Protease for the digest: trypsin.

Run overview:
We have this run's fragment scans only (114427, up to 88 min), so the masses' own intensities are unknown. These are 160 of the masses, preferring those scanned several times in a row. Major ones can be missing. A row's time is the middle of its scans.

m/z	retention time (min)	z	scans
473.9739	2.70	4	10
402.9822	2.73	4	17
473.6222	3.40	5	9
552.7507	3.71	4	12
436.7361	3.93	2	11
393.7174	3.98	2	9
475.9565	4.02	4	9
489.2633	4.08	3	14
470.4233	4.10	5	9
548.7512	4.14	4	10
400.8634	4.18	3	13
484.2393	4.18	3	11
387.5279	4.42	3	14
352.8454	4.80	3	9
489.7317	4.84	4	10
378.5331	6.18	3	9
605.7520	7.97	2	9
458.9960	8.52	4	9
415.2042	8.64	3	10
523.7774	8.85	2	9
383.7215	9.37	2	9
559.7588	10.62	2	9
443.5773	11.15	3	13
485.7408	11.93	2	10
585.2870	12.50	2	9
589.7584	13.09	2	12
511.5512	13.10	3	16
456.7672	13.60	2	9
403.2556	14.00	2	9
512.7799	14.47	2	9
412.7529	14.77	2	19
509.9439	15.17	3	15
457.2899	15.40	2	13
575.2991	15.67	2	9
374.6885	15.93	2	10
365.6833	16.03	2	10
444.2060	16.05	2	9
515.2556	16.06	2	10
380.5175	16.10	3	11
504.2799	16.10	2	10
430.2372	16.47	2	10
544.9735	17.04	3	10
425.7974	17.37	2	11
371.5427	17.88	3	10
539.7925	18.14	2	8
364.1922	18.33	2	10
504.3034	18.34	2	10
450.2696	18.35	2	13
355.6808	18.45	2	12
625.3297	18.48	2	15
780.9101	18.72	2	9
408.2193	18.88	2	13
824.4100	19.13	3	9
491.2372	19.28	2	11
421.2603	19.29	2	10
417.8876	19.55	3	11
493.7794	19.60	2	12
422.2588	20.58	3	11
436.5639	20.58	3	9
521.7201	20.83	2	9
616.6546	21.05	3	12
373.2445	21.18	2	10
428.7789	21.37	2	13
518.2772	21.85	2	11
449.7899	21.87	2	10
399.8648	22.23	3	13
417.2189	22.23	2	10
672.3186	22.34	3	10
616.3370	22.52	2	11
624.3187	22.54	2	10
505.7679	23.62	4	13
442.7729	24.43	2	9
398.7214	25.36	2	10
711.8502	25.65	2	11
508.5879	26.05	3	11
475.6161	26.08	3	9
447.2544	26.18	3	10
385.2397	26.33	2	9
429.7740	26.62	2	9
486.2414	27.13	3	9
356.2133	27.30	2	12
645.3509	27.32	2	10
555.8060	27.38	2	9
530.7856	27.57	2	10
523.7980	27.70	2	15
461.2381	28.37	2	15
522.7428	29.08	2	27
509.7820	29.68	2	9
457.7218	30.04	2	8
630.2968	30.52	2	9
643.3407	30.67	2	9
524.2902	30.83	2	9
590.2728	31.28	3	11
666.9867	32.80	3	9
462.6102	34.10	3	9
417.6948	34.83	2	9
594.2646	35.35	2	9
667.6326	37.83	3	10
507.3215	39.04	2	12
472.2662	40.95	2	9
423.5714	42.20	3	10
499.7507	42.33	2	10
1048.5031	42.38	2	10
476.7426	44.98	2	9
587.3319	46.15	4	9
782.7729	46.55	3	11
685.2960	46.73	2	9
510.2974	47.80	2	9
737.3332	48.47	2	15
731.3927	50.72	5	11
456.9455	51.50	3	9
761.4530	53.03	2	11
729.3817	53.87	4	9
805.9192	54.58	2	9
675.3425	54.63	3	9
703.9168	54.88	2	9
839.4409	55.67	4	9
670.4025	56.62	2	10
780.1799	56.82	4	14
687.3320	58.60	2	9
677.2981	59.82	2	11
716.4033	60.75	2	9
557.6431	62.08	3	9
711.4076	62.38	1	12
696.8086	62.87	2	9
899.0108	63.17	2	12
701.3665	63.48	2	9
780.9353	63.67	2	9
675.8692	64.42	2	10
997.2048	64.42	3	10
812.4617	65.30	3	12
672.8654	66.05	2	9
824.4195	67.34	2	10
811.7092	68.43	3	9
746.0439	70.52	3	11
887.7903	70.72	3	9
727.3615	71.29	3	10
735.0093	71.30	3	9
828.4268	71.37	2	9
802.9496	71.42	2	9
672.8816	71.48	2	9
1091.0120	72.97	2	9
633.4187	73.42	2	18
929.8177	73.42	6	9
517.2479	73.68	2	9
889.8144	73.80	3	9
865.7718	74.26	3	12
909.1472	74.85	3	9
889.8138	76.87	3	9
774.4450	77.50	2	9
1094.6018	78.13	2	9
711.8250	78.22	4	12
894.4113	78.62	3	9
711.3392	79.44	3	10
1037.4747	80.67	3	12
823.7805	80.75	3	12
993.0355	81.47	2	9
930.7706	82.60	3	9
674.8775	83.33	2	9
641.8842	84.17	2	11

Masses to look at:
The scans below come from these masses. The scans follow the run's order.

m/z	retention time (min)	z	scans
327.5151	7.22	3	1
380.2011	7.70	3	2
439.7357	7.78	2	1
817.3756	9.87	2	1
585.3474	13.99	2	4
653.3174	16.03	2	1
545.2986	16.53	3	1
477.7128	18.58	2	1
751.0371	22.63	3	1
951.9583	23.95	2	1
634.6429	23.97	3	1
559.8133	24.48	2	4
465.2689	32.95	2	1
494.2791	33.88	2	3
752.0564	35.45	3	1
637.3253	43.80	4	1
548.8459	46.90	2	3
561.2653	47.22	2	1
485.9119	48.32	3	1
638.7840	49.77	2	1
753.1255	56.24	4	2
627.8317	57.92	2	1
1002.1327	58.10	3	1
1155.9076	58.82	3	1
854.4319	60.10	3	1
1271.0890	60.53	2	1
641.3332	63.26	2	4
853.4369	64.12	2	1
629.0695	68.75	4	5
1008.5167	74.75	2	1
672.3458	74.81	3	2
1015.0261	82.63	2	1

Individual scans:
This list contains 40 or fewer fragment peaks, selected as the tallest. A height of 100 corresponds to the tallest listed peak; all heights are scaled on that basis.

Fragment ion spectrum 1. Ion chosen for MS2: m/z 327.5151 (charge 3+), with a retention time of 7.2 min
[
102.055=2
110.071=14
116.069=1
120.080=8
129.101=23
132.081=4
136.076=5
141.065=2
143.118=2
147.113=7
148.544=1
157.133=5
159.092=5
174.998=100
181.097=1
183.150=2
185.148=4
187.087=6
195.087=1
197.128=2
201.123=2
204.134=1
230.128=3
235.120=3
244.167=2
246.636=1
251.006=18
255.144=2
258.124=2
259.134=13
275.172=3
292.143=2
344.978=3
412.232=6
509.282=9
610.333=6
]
Top hit: LAWTPHGAK
Match confidence: probable, 90%
Peak identities: 129.10 y1-H2O, 110.07 immonium H, 509.28 y5, 147.11 y1, 412.23 y4, 610.33 y6, 159.09 immonium W, 157.13 a2, 275.17 y3, 255.14 y5²⁺, 201.12 y2-NH3, 292.14 int(PHG), 246.64 y5-NH3²⁺

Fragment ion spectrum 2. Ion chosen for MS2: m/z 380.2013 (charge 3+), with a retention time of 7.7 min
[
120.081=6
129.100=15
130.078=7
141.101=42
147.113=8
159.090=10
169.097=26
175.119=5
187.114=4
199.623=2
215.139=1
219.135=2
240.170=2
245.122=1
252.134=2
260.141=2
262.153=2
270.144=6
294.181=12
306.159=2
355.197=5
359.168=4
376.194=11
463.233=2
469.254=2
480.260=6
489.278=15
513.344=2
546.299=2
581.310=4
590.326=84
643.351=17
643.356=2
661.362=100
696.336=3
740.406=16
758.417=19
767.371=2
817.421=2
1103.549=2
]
Top hit: KKDADTWFK
Match confidence: confident, 99%
Peak identities: 129.10 b2²⁺, 294.18 y2, 159.09 immonium W, 147.11 y1, 120.08 immonium F, 480.26 y3, 355.20 b3-NH3, 581.31 y4, 696.34 y5, 767.37 y6, 463.23 y3-NH3, 240.17 b2-NH3

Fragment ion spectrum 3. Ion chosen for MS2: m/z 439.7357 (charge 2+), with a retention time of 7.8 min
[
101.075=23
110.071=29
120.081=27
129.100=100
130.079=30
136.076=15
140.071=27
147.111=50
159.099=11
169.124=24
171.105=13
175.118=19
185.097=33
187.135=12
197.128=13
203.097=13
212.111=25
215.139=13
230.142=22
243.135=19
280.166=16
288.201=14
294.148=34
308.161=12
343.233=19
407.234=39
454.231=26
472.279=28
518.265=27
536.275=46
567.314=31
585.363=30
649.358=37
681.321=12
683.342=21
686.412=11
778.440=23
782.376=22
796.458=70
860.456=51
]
Top hit: QTLELM(+15.99)K
Match confidence: confident, 99%
Peak identities: 147.11 y1, 536.28 y4, 407.23 y3, 649.36 y5, 294.15 y2, 567.31 b5-H2O, 585.36 y5-CH4SO, 472.28 y4-CH4SO, 518.27 y4-H2O, 454.23 b4-H2O, 343.23 y3-CH4SO, 686.41 y6-CH4SO

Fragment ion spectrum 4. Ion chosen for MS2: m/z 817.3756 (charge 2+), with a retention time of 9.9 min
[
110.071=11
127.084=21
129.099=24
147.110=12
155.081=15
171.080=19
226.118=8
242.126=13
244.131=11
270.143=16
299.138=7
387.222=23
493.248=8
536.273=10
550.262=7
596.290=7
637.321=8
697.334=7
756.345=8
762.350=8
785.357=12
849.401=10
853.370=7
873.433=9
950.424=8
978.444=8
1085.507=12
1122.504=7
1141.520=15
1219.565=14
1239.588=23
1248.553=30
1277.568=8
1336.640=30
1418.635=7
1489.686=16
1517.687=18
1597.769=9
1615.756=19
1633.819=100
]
Top hit: NAGIHYEPDTPYEK
Match confidence: probable, 90%
Peak identities: 785.36 b7, 110.07 immonium H, 536.27 y4, 849.40 y7, 493.25 b5, 978.44 y8, 637.32 y5

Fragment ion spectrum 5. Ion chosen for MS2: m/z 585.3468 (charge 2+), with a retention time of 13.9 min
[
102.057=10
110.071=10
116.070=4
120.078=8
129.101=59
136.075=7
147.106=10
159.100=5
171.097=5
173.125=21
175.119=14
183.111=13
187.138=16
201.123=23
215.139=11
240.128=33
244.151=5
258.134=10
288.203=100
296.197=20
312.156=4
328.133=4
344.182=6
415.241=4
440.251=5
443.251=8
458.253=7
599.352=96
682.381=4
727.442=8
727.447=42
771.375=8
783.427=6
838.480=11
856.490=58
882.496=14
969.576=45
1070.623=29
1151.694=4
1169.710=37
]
Top hit: VTIEKPVDLR
Match confidence: confident, 99%
Peak identities: 288.20 y2, 599.35 y5, 856.49 y7, 969.58 y8, 727.45 y6, 1070.62 y9, 201.12 b2, 296.20 b3-H2O, 175.12 y1, 882.50 b8, 183.11 b2-H2O, 215.14 int(TI), 838.48 y7-H2O, 443.25 b4, 344.18 int(TIE), 440.25 int(KPVD), 312.16 int(PVD)

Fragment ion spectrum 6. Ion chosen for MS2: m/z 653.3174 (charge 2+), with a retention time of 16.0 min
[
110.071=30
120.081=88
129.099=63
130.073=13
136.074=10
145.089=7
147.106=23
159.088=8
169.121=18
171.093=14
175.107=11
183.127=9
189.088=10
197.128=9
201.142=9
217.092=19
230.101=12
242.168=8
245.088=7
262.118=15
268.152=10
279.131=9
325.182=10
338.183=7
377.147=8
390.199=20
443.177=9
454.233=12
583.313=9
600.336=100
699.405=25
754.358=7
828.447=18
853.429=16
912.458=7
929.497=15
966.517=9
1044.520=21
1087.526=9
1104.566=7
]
Top hit: FNDTEVPINEK
Match confidence: confident, 99%
Peak identities: 600.34 y5, 120.08 immonium F, 699.41 y6, 1044.52 y9, 390.20 y3, 828.45 y7, 262.12 b2, 929.50 y8, 454.23 int(PINE), 583.31 y5-NH3, 197.13 int(VP), 377.15 b3

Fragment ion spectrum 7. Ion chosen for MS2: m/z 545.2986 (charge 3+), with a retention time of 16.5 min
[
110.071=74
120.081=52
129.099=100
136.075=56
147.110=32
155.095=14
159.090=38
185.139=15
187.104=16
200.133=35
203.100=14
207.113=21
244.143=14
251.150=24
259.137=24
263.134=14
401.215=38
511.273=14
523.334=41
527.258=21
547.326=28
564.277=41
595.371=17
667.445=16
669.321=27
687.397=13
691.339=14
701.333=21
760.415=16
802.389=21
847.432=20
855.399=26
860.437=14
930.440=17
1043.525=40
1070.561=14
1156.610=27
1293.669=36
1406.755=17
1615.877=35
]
Top hit: QVLHILQTHYPER
Match confidence: confident, 99%
Peak identities: 110.07 immonium H, 136.08 immonium Y, 564.28 y4, 1043.53 y8, 401.22 y3, 1293.67 y10, 1156.61 y9, 802.39 y6, 701.33 y5, 1406.76 y11, 930.44 y7

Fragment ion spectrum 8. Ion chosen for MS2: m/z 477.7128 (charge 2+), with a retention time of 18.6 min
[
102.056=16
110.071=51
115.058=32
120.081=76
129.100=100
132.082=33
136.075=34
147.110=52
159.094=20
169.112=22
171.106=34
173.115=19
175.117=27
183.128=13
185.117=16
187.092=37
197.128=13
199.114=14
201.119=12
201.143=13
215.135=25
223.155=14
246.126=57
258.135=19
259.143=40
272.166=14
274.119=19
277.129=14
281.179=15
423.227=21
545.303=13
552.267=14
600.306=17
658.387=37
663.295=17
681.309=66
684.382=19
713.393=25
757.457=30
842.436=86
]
Top hit: SWEEFEK
Match confidence: probable, 85%
Competing matches: other - unlikely, 15%
Peak identities: 120.08 immonium F, 681.31 y5, 246.13 a2, 423.23 y3, 159.09 immonium W, 274.12 b2, 663.30 y5-H2O, 102.06 immonium E, 552.27 y4

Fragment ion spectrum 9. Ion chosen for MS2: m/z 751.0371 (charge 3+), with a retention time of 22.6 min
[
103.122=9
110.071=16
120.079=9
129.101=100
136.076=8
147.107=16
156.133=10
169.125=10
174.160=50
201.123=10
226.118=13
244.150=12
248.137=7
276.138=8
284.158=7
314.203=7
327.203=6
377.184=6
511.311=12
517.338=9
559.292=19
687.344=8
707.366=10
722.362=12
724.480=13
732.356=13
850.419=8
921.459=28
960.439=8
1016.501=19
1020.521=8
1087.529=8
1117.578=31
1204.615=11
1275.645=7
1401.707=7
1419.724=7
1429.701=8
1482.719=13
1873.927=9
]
Top hit: QFTPQNASTASPVAQYQFHK isolated at M+1
Match confidence: confident, 98%
Peak identities: 129.10 y1-H2O, 1117.58 y9, 921.46 y7, 559.29 y4, 110.07 immonium H, 732.36 y13²⁺, 722.36 y5, 1204.62 y10, 120.08 immonium F, 1873.93 y17, 850.42 y6, 687.34 int(PVAQYQ), 136.08 immonium Y, 1020.52 y8, 276.14 b2, 1275.65 y11, 248.14 a2, 284.16 int(SPV), 377.18 b3

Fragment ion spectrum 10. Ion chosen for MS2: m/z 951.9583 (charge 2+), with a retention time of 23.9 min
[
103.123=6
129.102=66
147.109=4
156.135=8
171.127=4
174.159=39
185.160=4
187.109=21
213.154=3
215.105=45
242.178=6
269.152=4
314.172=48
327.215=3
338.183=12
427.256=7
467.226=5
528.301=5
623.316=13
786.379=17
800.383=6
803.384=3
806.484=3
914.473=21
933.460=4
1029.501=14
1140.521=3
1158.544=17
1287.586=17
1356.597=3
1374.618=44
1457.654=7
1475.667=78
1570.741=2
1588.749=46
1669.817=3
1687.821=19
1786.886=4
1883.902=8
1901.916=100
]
Top hit: DVVITSEEDKYGVEYR isolated at M+1
Match confidence: confident, 99%
Peak identities: 1901.92 prec, 1475.67 y12, 314.17 b3, 1588.75 y13, 215.11 b2, 1374.62 y11, 914.47 y7, 187.11 a2, 1687.82 y14, 786.38 y6, 1158.54 y9, 1287.59 y10, 1029.50 y8, 623.32 y5, 338.18 y2, 427.26 b4, 1457.65 y12-H2O, 467.23 y3, 528.30 b5, 1786.89 y15, 1356.60 y11-H2O, 1669.82 y14-H2O, 1570.74 y13-H2O

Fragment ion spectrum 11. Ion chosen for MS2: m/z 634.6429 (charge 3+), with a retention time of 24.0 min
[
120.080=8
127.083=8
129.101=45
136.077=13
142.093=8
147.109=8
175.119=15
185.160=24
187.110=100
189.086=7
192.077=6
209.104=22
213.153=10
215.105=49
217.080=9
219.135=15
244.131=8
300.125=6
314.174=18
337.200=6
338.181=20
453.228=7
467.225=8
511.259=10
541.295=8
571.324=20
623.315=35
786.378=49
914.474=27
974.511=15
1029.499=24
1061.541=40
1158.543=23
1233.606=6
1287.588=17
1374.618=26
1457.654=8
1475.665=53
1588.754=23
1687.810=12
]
Top hit: DVVITSEEDKYGVEYR
Match confidence: confident, 99%
Peak identities: 187.11 a2, 1475.67 y12, 215.11 b2, 786.38 y6, 623.32 y5, 914.47 y7, 1374.62 y11, 1029.50 y8, 1158.54 y9, 1588.75 y13, 338.18 y2, 314.17 b3, 1287.59 y10, 175.12 y1, 136.08 immonium Y, 1687.81 y14, 217.08 int(SE), 1457.65 y12-H2O, 244.13 int(DK), 467.23 y3, 189.09 int(TS)

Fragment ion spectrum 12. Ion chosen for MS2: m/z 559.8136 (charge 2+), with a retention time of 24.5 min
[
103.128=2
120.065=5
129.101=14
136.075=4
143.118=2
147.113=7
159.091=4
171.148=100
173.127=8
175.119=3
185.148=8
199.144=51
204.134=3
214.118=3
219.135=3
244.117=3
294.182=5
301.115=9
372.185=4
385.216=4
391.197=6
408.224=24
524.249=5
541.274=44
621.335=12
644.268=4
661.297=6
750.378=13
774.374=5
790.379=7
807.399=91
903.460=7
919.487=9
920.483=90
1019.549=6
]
Top hit: VVIGENVNFK
Match confidence: confident, 99%
Peak identities: 171.15 a2, 807.40 y7, 920.48 y8, 199.14 b2, 408.22 y3, 129.10 y1-H2O, 750.38 y6, 621.34 y5, 301.12 int(GEN), 147.11 y1, 903.46 y8-NH3, 790.38 y7-NH3, 391.20 y3-NH3, 1019.55 y9, 294.18 y2, 214.12 int(NV)

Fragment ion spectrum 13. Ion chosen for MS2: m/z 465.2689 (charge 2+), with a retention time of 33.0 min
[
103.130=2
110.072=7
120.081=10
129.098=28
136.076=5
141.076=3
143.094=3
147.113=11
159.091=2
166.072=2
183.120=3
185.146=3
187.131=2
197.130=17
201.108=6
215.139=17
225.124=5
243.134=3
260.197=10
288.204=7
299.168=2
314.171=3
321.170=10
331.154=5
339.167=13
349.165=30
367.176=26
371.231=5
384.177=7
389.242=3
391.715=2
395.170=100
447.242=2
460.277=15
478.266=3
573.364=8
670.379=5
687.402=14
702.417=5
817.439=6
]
Top hit: ELNLAELK
Match confidence: confident, 99%
Peak identities: 215.14 a2, 460.28 y4, 687.40 y6, 339.17 b3-H2O, 147.11 y1, 260.20 y2, 573.36 y5, 225.12 b2-H2O, 670.38 y6-NH3, 371.23 y3-H2O, 389.24 y3, 243.13 b2, 314.17 int(LAE)

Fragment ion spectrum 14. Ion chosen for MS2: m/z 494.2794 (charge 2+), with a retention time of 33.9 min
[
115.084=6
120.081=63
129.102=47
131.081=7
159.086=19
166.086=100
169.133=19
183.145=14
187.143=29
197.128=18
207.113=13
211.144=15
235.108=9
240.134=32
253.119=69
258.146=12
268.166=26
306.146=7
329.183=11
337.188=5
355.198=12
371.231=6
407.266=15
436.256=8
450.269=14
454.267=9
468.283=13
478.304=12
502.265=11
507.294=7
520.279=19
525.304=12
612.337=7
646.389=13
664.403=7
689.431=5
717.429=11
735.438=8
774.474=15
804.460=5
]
Top hit: KEIPSGLLM
Match confidence: probable, 95%
Peak identities: 240.13 b2-H2O, 520.28 y5, 450.27 b4-H2O, 468.28 b4, 258.15 b2, 502.27 y5-H2O, 612.34 b6, 371.23 b3

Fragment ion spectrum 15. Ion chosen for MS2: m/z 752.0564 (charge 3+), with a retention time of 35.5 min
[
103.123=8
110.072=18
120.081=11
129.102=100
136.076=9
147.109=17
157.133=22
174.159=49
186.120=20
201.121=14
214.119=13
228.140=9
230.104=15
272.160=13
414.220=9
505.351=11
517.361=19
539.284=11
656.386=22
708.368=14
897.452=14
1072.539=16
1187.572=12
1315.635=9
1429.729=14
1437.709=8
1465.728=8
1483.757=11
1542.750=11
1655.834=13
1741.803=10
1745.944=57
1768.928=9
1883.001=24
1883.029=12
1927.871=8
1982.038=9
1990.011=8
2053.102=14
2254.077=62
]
Top hit: ALDNALINLQDGTEEPGAQKR isolated at M+1
Match confidence: probable, 90%
Peak identities: 157.13 a2, 656.39 y6, 1072.54 y10, 897.45 y8-NH3, 1655.83 y15, 272.16 a3, 1187.57 y11, 1542.75 y14, 1315.64 y12, 1768.93 y16

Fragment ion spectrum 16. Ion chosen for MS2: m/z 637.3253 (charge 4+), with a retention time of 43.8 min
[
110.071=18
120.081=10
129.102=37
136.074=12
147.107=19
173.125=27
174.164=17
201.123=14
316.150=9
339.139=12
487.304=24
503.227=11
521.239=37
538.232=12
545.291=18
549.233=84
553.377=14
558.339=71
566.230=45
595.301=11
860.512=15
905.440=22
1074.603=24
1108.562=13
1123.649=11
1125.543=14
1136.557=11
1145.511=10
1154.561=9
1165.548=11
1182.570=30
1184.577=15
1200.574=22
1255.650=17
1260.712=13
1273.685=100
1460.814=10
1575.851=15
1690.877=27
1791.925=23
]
Top hit: VGHMGISATDDSLHHIDNVLTAIK isolated at M+2
Match confidence: probable, 85%
Competing matches: other - unlikely, 15%
Peak identities: 129.10 a2, 1690.88 y15, 1791.93 y16, 110.07 immonium H, 1575.85 y14, 1260.71 y11, 1123.65 y10, 595.30 b6, 1460.81 y13

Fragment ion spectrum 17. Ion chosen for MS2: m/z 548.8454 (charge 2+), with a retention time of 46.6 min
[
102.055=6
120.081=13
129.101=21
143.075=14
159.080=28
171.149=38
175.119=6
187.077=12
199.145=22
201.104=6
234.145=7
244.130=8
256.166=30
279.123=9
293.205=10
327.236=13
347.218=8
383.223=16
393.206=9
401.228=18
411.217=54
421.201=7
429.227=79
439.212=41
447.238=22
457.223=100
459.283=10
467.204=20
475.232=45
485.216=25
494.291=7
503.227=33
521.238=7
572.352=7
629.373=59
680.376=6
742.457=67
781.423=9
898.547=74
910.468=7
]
Top hit: VVGVLGLGGIGR
Match confidence: confident, 99%
Peak identities: 898.55 y10, 742.46 y8, 629.37 y7, 171.15 a2, 256.17 b3, 199.15 b2, 572.35 y6, 175.12 y1

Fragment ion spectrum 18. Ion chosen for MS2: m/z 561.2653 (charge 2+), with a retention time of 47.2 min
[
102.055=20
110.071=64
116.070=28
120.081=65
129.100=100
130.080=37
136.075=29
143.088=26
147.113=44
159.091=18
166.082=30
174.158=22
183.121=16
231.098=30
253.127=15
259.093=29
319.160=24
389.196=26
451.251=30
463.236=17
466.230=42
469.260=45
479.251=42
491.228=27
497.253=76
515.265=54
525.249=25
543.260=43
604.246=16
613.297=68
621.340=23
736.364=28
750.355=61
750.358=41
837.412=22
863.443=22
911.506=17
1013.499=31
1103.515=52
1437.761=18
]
Top hit: EEIHFFGDK
Match confidence: confident, 99%
Peak identities: 613.30 y5, 120.08 immonium F, 110.07 immonium H, 147.11 y1, 466.23 y4, 750.36 y6, 231.10 a2, 259.09 b2, 491.23 b4-H2O, 319.16 y3, 863.44 y7, 102.06 a1

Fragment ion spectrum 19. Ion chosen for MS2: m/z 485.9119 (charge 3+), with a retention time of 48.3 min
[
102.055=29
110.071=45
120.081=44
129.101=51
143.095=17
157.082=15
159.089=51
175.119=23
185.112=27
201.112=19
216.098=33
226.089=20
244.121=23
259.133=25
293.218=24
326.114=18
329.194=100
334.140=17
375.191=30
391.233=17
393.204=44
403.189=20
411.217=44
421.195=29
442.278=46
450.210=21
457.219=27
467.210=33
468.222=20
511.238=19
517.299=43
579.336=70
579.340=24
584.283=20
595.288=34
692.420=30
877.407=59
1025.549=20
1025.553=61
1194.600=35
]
Top hit: NEWGEFLHIPGR isolated at M+1
Match confidence: confident, 99%
Peak identities: 329.19 y3, 579.34 y5, 1025.55 y9, 159.09 immonium W, 442.28 y4, 110.07 immonium H, 120.08 immonium F, 1194.60 y10-NH3, 216.10 a2, 692.42 y6, 102.06 immonium E, 175.12 y1, 334.14 int(GEF)

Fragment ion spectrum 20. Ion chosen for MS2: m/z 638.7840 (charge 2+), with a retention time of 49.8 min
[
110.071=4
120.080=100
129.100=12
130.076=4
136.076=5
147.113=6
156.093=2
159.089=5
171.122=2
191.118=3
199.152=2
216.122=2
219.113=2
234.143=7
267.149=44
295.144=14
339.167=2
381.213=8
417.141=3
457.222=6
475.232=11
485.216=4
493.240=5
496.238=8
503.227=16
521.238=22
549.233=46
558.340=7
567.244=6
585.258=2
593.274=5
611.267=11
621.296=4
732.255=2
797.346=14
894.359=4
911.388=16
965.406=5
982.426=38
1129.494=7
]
Top hit: FFANWDDFSK
Match confidence: confident, 99%
Peak identities: 120.08 immonium F, 267.15 a2, 982.43 y8, 911.39 y7, 797.35 y6, 295.14 b2, 611.27 y5, 496.24 y4, 381.21 y3, 1129.49 y9, 234.14 y2, 147.11 y1, 159.09 immonium W, 965.41 y8-NH3, 894.36 y7-NH3, 191.12 int(FA-CO), 417.14 int(WDD), 219.11 int(FA)

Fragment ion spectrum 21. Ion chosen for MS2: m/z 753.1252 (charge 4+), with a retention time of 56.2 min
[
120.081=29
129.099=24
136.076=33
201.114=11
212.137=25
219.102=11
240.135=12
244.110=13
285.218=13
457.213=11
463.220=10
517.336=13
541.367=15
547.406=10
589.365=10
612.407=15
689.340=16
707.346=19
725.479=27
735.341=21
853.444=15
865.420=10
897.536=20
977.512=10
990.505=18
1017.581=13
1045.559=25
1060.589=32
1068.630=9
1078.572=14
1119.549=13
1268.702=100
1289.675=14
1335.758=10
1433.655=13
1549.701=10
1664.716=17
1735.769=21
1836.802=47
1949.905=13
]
Top hit: LVRPQVFGYITADDEWEHYSSELVR
Match confidence: probable, 90%
Peak identities: 1836.80 y15, 136.08 immonium Y, 1060.59 b9, 120.08 immonium F, 1735.77 y14, 897.54 b8, 990.51 y8, 1664.72 y13, 853.44 y7, 1119.55 y9, 1949.91 y16, 1549.70 y12

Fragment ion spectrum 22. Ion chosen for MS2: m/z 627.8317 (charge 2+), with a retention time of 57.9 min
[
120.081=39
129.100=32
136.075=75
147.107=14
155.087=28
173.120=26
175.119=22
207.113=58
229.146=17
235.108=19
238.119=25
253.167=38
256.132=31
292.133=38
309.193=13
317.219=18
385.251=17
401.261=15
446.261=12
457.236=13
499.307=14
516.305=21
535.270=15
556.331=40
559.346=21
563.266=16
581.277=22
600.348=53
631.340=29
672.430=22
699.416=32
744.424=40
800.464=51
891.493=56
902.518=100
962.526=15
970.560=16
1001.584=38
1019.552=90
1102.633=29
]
Top hit: AYGAFIDDLIR isolated at M+1
Match confidence: confident, 99%
Peak identities: 1019.55 y9, 136.08 immonium Y, 207.11 a2, 891.49 y7, 744.42 y6, 120.08 immonium F, 631.34 y5, 175.12 y1, 235.11 b2, 962.53 y8

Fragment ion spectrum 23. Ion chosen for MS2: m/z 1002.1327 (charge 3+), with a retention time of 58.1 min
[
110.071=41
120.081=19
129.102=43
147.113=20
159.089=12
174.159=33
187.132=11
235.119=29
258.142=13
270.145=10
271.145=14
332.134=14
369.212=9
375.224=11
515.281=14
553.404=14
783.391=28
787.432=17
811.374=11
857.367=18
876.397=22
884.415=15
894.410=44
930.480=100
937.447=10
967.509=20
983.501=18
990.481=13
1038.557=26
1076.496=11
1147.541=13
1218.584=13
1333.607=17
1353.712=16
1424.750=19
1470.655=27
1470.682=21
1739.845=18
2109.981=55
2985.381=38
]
Top hit: HPDSASWLPGTDGLVHDAAFYEFDVEK isolated at M+1
Match confidence: probable, 90%
Peak identities: 2109.98 y19, 894.41 b8, 129.10 y1-H2O, 110.07 immonium H, 235.12 b2, 1470.66 y12, 876.40 b8-H2O, 147.11 y1, 120.08 immonium F, 1739.85 y15, 1333.61 y11, 884.42 b17-H2O²⁺, 332.13 b3-H2O, 1218.58 y10, 258.14 y2-H2O, 1147.54 y9, 1076.50 y8, 375.22 y3, 369.21 int(LPGT)

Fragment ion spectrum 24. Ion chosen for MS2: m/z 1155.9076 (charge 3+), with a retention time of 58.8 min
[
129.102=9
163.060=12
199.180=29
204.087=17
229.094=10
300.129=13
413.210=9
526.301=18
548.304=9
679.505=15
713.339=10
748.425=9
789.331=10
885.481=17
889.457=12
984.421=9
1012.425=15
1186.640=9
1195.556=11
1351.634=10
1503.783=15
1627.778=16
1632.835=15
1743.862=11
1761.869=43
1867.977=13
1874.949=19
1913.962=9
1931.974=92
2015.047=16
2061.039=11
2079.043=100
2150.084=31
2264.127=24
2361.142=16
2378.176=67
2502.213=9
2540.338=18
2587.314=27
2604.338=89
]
Top hit: none found

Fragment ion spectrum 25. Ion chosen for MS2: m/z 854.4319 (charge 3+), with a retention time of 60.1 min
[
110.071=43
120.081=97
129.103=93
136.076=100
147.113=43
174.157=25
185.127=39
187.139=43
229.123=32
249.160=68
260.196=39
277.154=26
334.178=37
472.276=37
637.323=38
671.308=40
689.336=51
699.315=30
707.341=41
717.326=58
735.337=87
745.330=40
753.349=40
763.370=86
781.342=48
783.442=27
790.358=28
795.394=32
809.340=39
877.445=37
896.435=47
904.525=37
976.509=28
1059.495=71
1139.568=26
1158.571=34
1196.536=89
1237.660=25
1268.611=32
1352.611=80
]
Top hit: LALEVATTEPTFQVYTGDYVDVK isolated at M+2
Match confidence: probable, 85%
Competing matches: other - unlikely, 15%
Peak identities: 136.08 immonium Y, 120.08 immonium F, 129.10 y1-H2O, 1059.50 y9, 896.44 y8, 147.11 y1, 185.13 b2, 1158.57 y10, 795.39 y7, 1268.61 y11-H2O

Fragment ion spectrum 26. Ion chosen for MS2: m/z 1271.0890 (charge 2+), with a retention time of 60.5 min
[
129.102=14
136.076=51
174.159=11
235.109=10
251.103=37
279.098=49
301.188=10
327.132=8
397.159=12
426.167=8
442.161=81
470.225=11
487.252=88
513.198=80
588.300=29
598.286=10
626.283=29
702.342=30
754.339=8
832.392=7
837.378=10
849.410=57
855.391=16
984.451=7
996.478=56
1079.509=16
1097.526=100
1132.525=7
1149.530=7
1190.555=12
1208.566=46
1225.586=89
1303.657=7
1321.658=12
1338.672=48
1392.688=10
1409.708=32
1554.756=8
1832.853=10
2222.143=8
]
Top hit: no reliable match

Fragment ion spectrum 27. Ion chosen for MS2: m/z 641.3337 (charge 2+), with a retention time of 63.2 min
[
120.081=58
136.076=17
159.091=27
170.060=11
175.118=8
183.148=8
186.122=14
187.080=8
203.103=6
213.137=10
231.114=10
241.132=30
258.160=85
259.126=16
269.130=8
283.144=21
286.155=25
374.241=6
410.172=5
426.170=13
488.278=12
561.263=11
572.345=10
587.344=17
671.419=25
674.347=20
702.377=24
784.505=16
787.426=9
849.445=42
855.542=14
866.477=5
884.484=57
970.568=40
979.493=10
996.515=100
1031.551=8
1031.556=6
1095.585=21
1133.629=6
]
Top hit: WVFFDVNNLK
Match confidence: confident, 99%
Peak identities: 996.52 y8, 258.16 a2, 120.08 immonium F, 849.45 y7, 159.09 immonium W, 286.16 b2, 702.38 y6, 1095.59 y9, 587.34 y5, 488.28 y4, 979.49 y8-NH3, 374.24 y3, 410.17 int(FFD)

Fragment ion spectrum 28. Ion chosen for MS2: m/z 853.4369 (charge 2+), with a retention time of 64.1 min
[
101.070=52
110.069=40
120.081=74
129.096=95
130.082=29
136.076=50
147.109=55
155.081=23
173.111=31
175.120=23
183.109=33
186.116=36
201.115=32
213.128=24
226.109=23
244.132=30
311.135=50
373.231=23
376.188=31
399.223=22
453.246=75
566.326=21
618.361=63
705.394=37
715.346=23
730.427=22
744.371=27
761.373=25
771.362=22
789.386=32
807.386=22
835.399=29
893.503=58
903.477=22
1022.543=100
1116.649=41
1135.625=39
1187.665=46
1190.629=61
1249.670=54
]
Top hit: EAQQNIEYLEDLLK
Match confidence: probable, 90%
Peak identities: 1022.54 y8, 893.50 y7, 1249.67 y10, 101.07 immonium Q, 136.08 immonium Y, 311.14 b3-H2O, 1135.63 y9, 730.43 y6

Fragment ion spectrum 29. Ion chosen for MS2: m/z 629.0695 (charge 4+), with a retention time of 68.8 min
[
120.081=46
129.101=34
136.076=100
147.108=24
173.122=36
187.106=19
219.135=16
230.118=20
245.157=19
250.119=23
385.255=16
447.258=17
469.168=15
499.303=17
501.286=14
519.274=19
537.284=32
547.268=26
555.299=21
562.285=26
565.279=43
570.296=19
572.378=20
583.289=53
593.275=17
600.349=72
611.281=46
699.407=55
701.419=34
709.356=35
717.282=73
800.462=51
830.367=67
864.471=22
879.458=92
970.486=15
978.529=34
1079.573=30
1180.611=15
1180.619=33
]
Top hit: FTHDTDILNYLTTVGLFDDGKK
Match confidence: probable, 90%
Peak identities: 136.08 immonium Y, 879.46 y8, 717.28 b6, 830.37 b7, 120.08 immonium F, 709.36 y6, 978.53 y9, 129.10 y1-H2O, 1180.62 y11, 1079.57 y10, 562.29 y5, 447.26 y4, 469.17 int(HDTD)

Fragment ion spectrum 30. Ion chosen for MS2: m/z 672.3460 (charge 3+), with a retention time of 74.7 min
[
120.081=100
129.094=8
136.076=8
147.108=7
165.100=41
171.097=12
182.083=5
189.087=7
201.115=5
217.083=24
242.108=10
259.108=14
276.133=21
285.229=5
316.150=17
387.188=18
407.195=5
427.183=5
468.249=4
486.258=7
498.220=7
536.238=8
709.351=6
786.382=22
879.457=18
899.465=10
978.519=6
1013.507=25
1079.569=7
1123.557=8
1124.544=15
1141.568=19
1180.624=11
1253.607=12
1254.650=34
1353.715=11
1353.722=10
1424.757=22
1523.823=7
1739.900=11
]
Top hit: FQSEVAVLQNIIHEMEK
Match confidence: confident, 99%
Peak identities: 120.08 immonium F, 1254.65 y10, 1013.51 y8, 217.08 int(SE), 786.38 y6, 1424.76 y12, 276.13 b2, 1141.57 y9, 387.19 int(SEVA), 316.15 int(SEV), 1124.54 y9-NH3, 259.11 b2-NH3, 899.47 y7, 1353.72 y11, 1123.56 y9-H2O, 536.24 y4, 1523.82 y13, 189.09 int(SE-CO), 407.20 y3

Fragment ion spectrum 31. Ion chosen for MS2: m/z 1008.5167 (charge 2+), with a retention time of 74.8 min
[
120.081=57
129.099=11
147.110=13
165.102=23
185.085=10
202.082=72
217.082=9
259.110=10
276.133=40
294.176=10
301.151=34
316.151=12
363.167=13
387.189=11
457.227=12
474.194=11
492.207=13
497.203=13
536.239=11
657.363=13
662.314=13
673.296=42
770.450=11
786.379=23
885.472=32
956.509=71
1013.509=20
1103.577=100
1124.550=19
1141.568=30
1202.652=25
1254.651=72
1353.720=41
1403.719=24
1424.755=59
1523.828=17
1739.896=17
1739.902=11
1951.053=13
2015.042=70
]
Top hit: FQSEVAVLQNIIHEMEK isolated at M+1
Match confidence: confident, 99%
Peak identities: 1254.65 y10, 1424.76 y12, 120.08 immonium F, 673.30 y5, 1353.72 y11, 276.13 b2, 1141.57 y9, 786.38 y6, 1013.51 y8, 1124.55 y9-NH3, 1523.83 y13, 1739.90 b15, 662.31 b6, 363.17 b3, 492.21 b4, 147.11 y1, 316.15 int(SEV), 474.19 b4-H2O, 387.19 int(SEVA), 1739.90 y15, 536.24 y4, 259.11 b2-NH3, 217.08 int(SE)

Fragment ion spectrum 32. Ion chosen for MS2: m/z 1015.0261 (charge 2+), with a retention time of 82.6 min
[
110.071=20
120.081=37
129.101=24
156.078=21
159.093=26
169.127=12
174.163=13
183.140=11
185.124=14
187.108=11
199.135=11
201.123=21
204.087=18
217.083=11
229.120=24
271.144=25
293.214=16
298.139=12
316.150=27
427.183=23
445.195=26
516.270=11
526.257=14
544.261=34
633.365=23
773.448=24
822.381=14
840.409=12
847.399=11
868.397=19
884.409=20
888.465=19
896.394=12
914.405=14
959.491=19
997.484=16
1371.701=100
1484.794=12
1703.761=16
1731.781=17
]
Top hit: DLSEVIPSLDAN(+0.98)GIDLLDK isolated at M+1
Match confidence: likely, 80%
Competing matches: other - unlikely, 20%
Peak identities: 1371.70 y13, 544.26 b5, 316.15 b3, 445.20 b4, 129.10 y1-H2O, 229.12 b2, 773.45 y7, 427.18 b4-H2O, 201.12 a2, 888.47 y8, 959.49 y9, 526.26 b5-H2O, 1484.79 y14, 298.14 b3-H2O, 516.27 a5, 217.08 int(SE)

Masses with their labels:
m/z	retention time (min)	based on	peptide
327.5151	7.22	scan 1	LAWTPHGAK
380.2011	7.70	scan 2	KKDADTWFK
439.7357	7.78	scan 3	QTLELM(+15.99)K
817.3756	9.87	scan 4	NAGIHYEPDTPYEK
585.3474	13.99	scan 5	VTIEKPVDLR
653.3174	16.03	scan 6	FNDTEVPINEK
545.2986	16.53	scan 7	QVLHILQTHYPER
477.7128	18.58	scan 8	SWEEFEK
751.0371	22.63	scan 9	QFTPQNASTASPVAQYQFHK isolated at M+1
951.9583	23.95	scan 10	DVVITSEEDKYGVEYR isolated at M+1
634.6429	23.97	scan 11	DVVITSEEDKYGVEYR
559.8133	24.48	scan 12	VVIGENVNFK
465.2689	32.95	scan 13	ELNLAELK
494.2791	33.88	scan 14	KEIPSGLLM
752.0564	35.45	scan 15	ALDNALINLQDGTEEPGAQKR isolated at M+1
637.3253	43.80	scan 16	VGHMGISATDDSLHHIDNVLTAIK isolated at M+2
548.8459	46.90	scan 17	VVGVLGLGGIGR
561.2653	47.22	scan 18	EEIHFFGDK
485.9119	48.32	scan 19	NEWGEFLHIPGR isolated at M+1
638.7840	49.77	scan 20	FFANWDDFSK
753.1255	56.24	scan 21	LVRPQVFGYITADDEWEHYSSELVR
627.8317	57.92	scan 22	AYGAFIDDLIR isolated at M+1
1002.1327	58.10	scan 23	HPDSASWLPGTDGLVHDAAFYEFDVEK isolated at M+1
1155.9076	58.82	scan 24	unassigned
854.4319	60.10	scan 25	LALEVATTEPTFQVYTGDYVDVK isolated at M+2
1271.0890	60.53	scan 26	unassigned
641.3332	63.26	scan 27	WVFFDVNNLK
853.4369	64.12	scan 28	EAQQNIEYLEDLLK
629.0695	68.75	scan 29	FTHDTDILNYLTTVGLFDDGKK
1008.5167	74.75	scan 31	FQSEVAVLQNIIHEMEK isolated at M+1
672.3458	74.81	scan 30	FQSEVAVLQNIIHEMEK
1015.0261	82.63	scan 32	DLSEVIPSLDAN(+0.98)GIDLLDK isolated at M+1 (uncertain)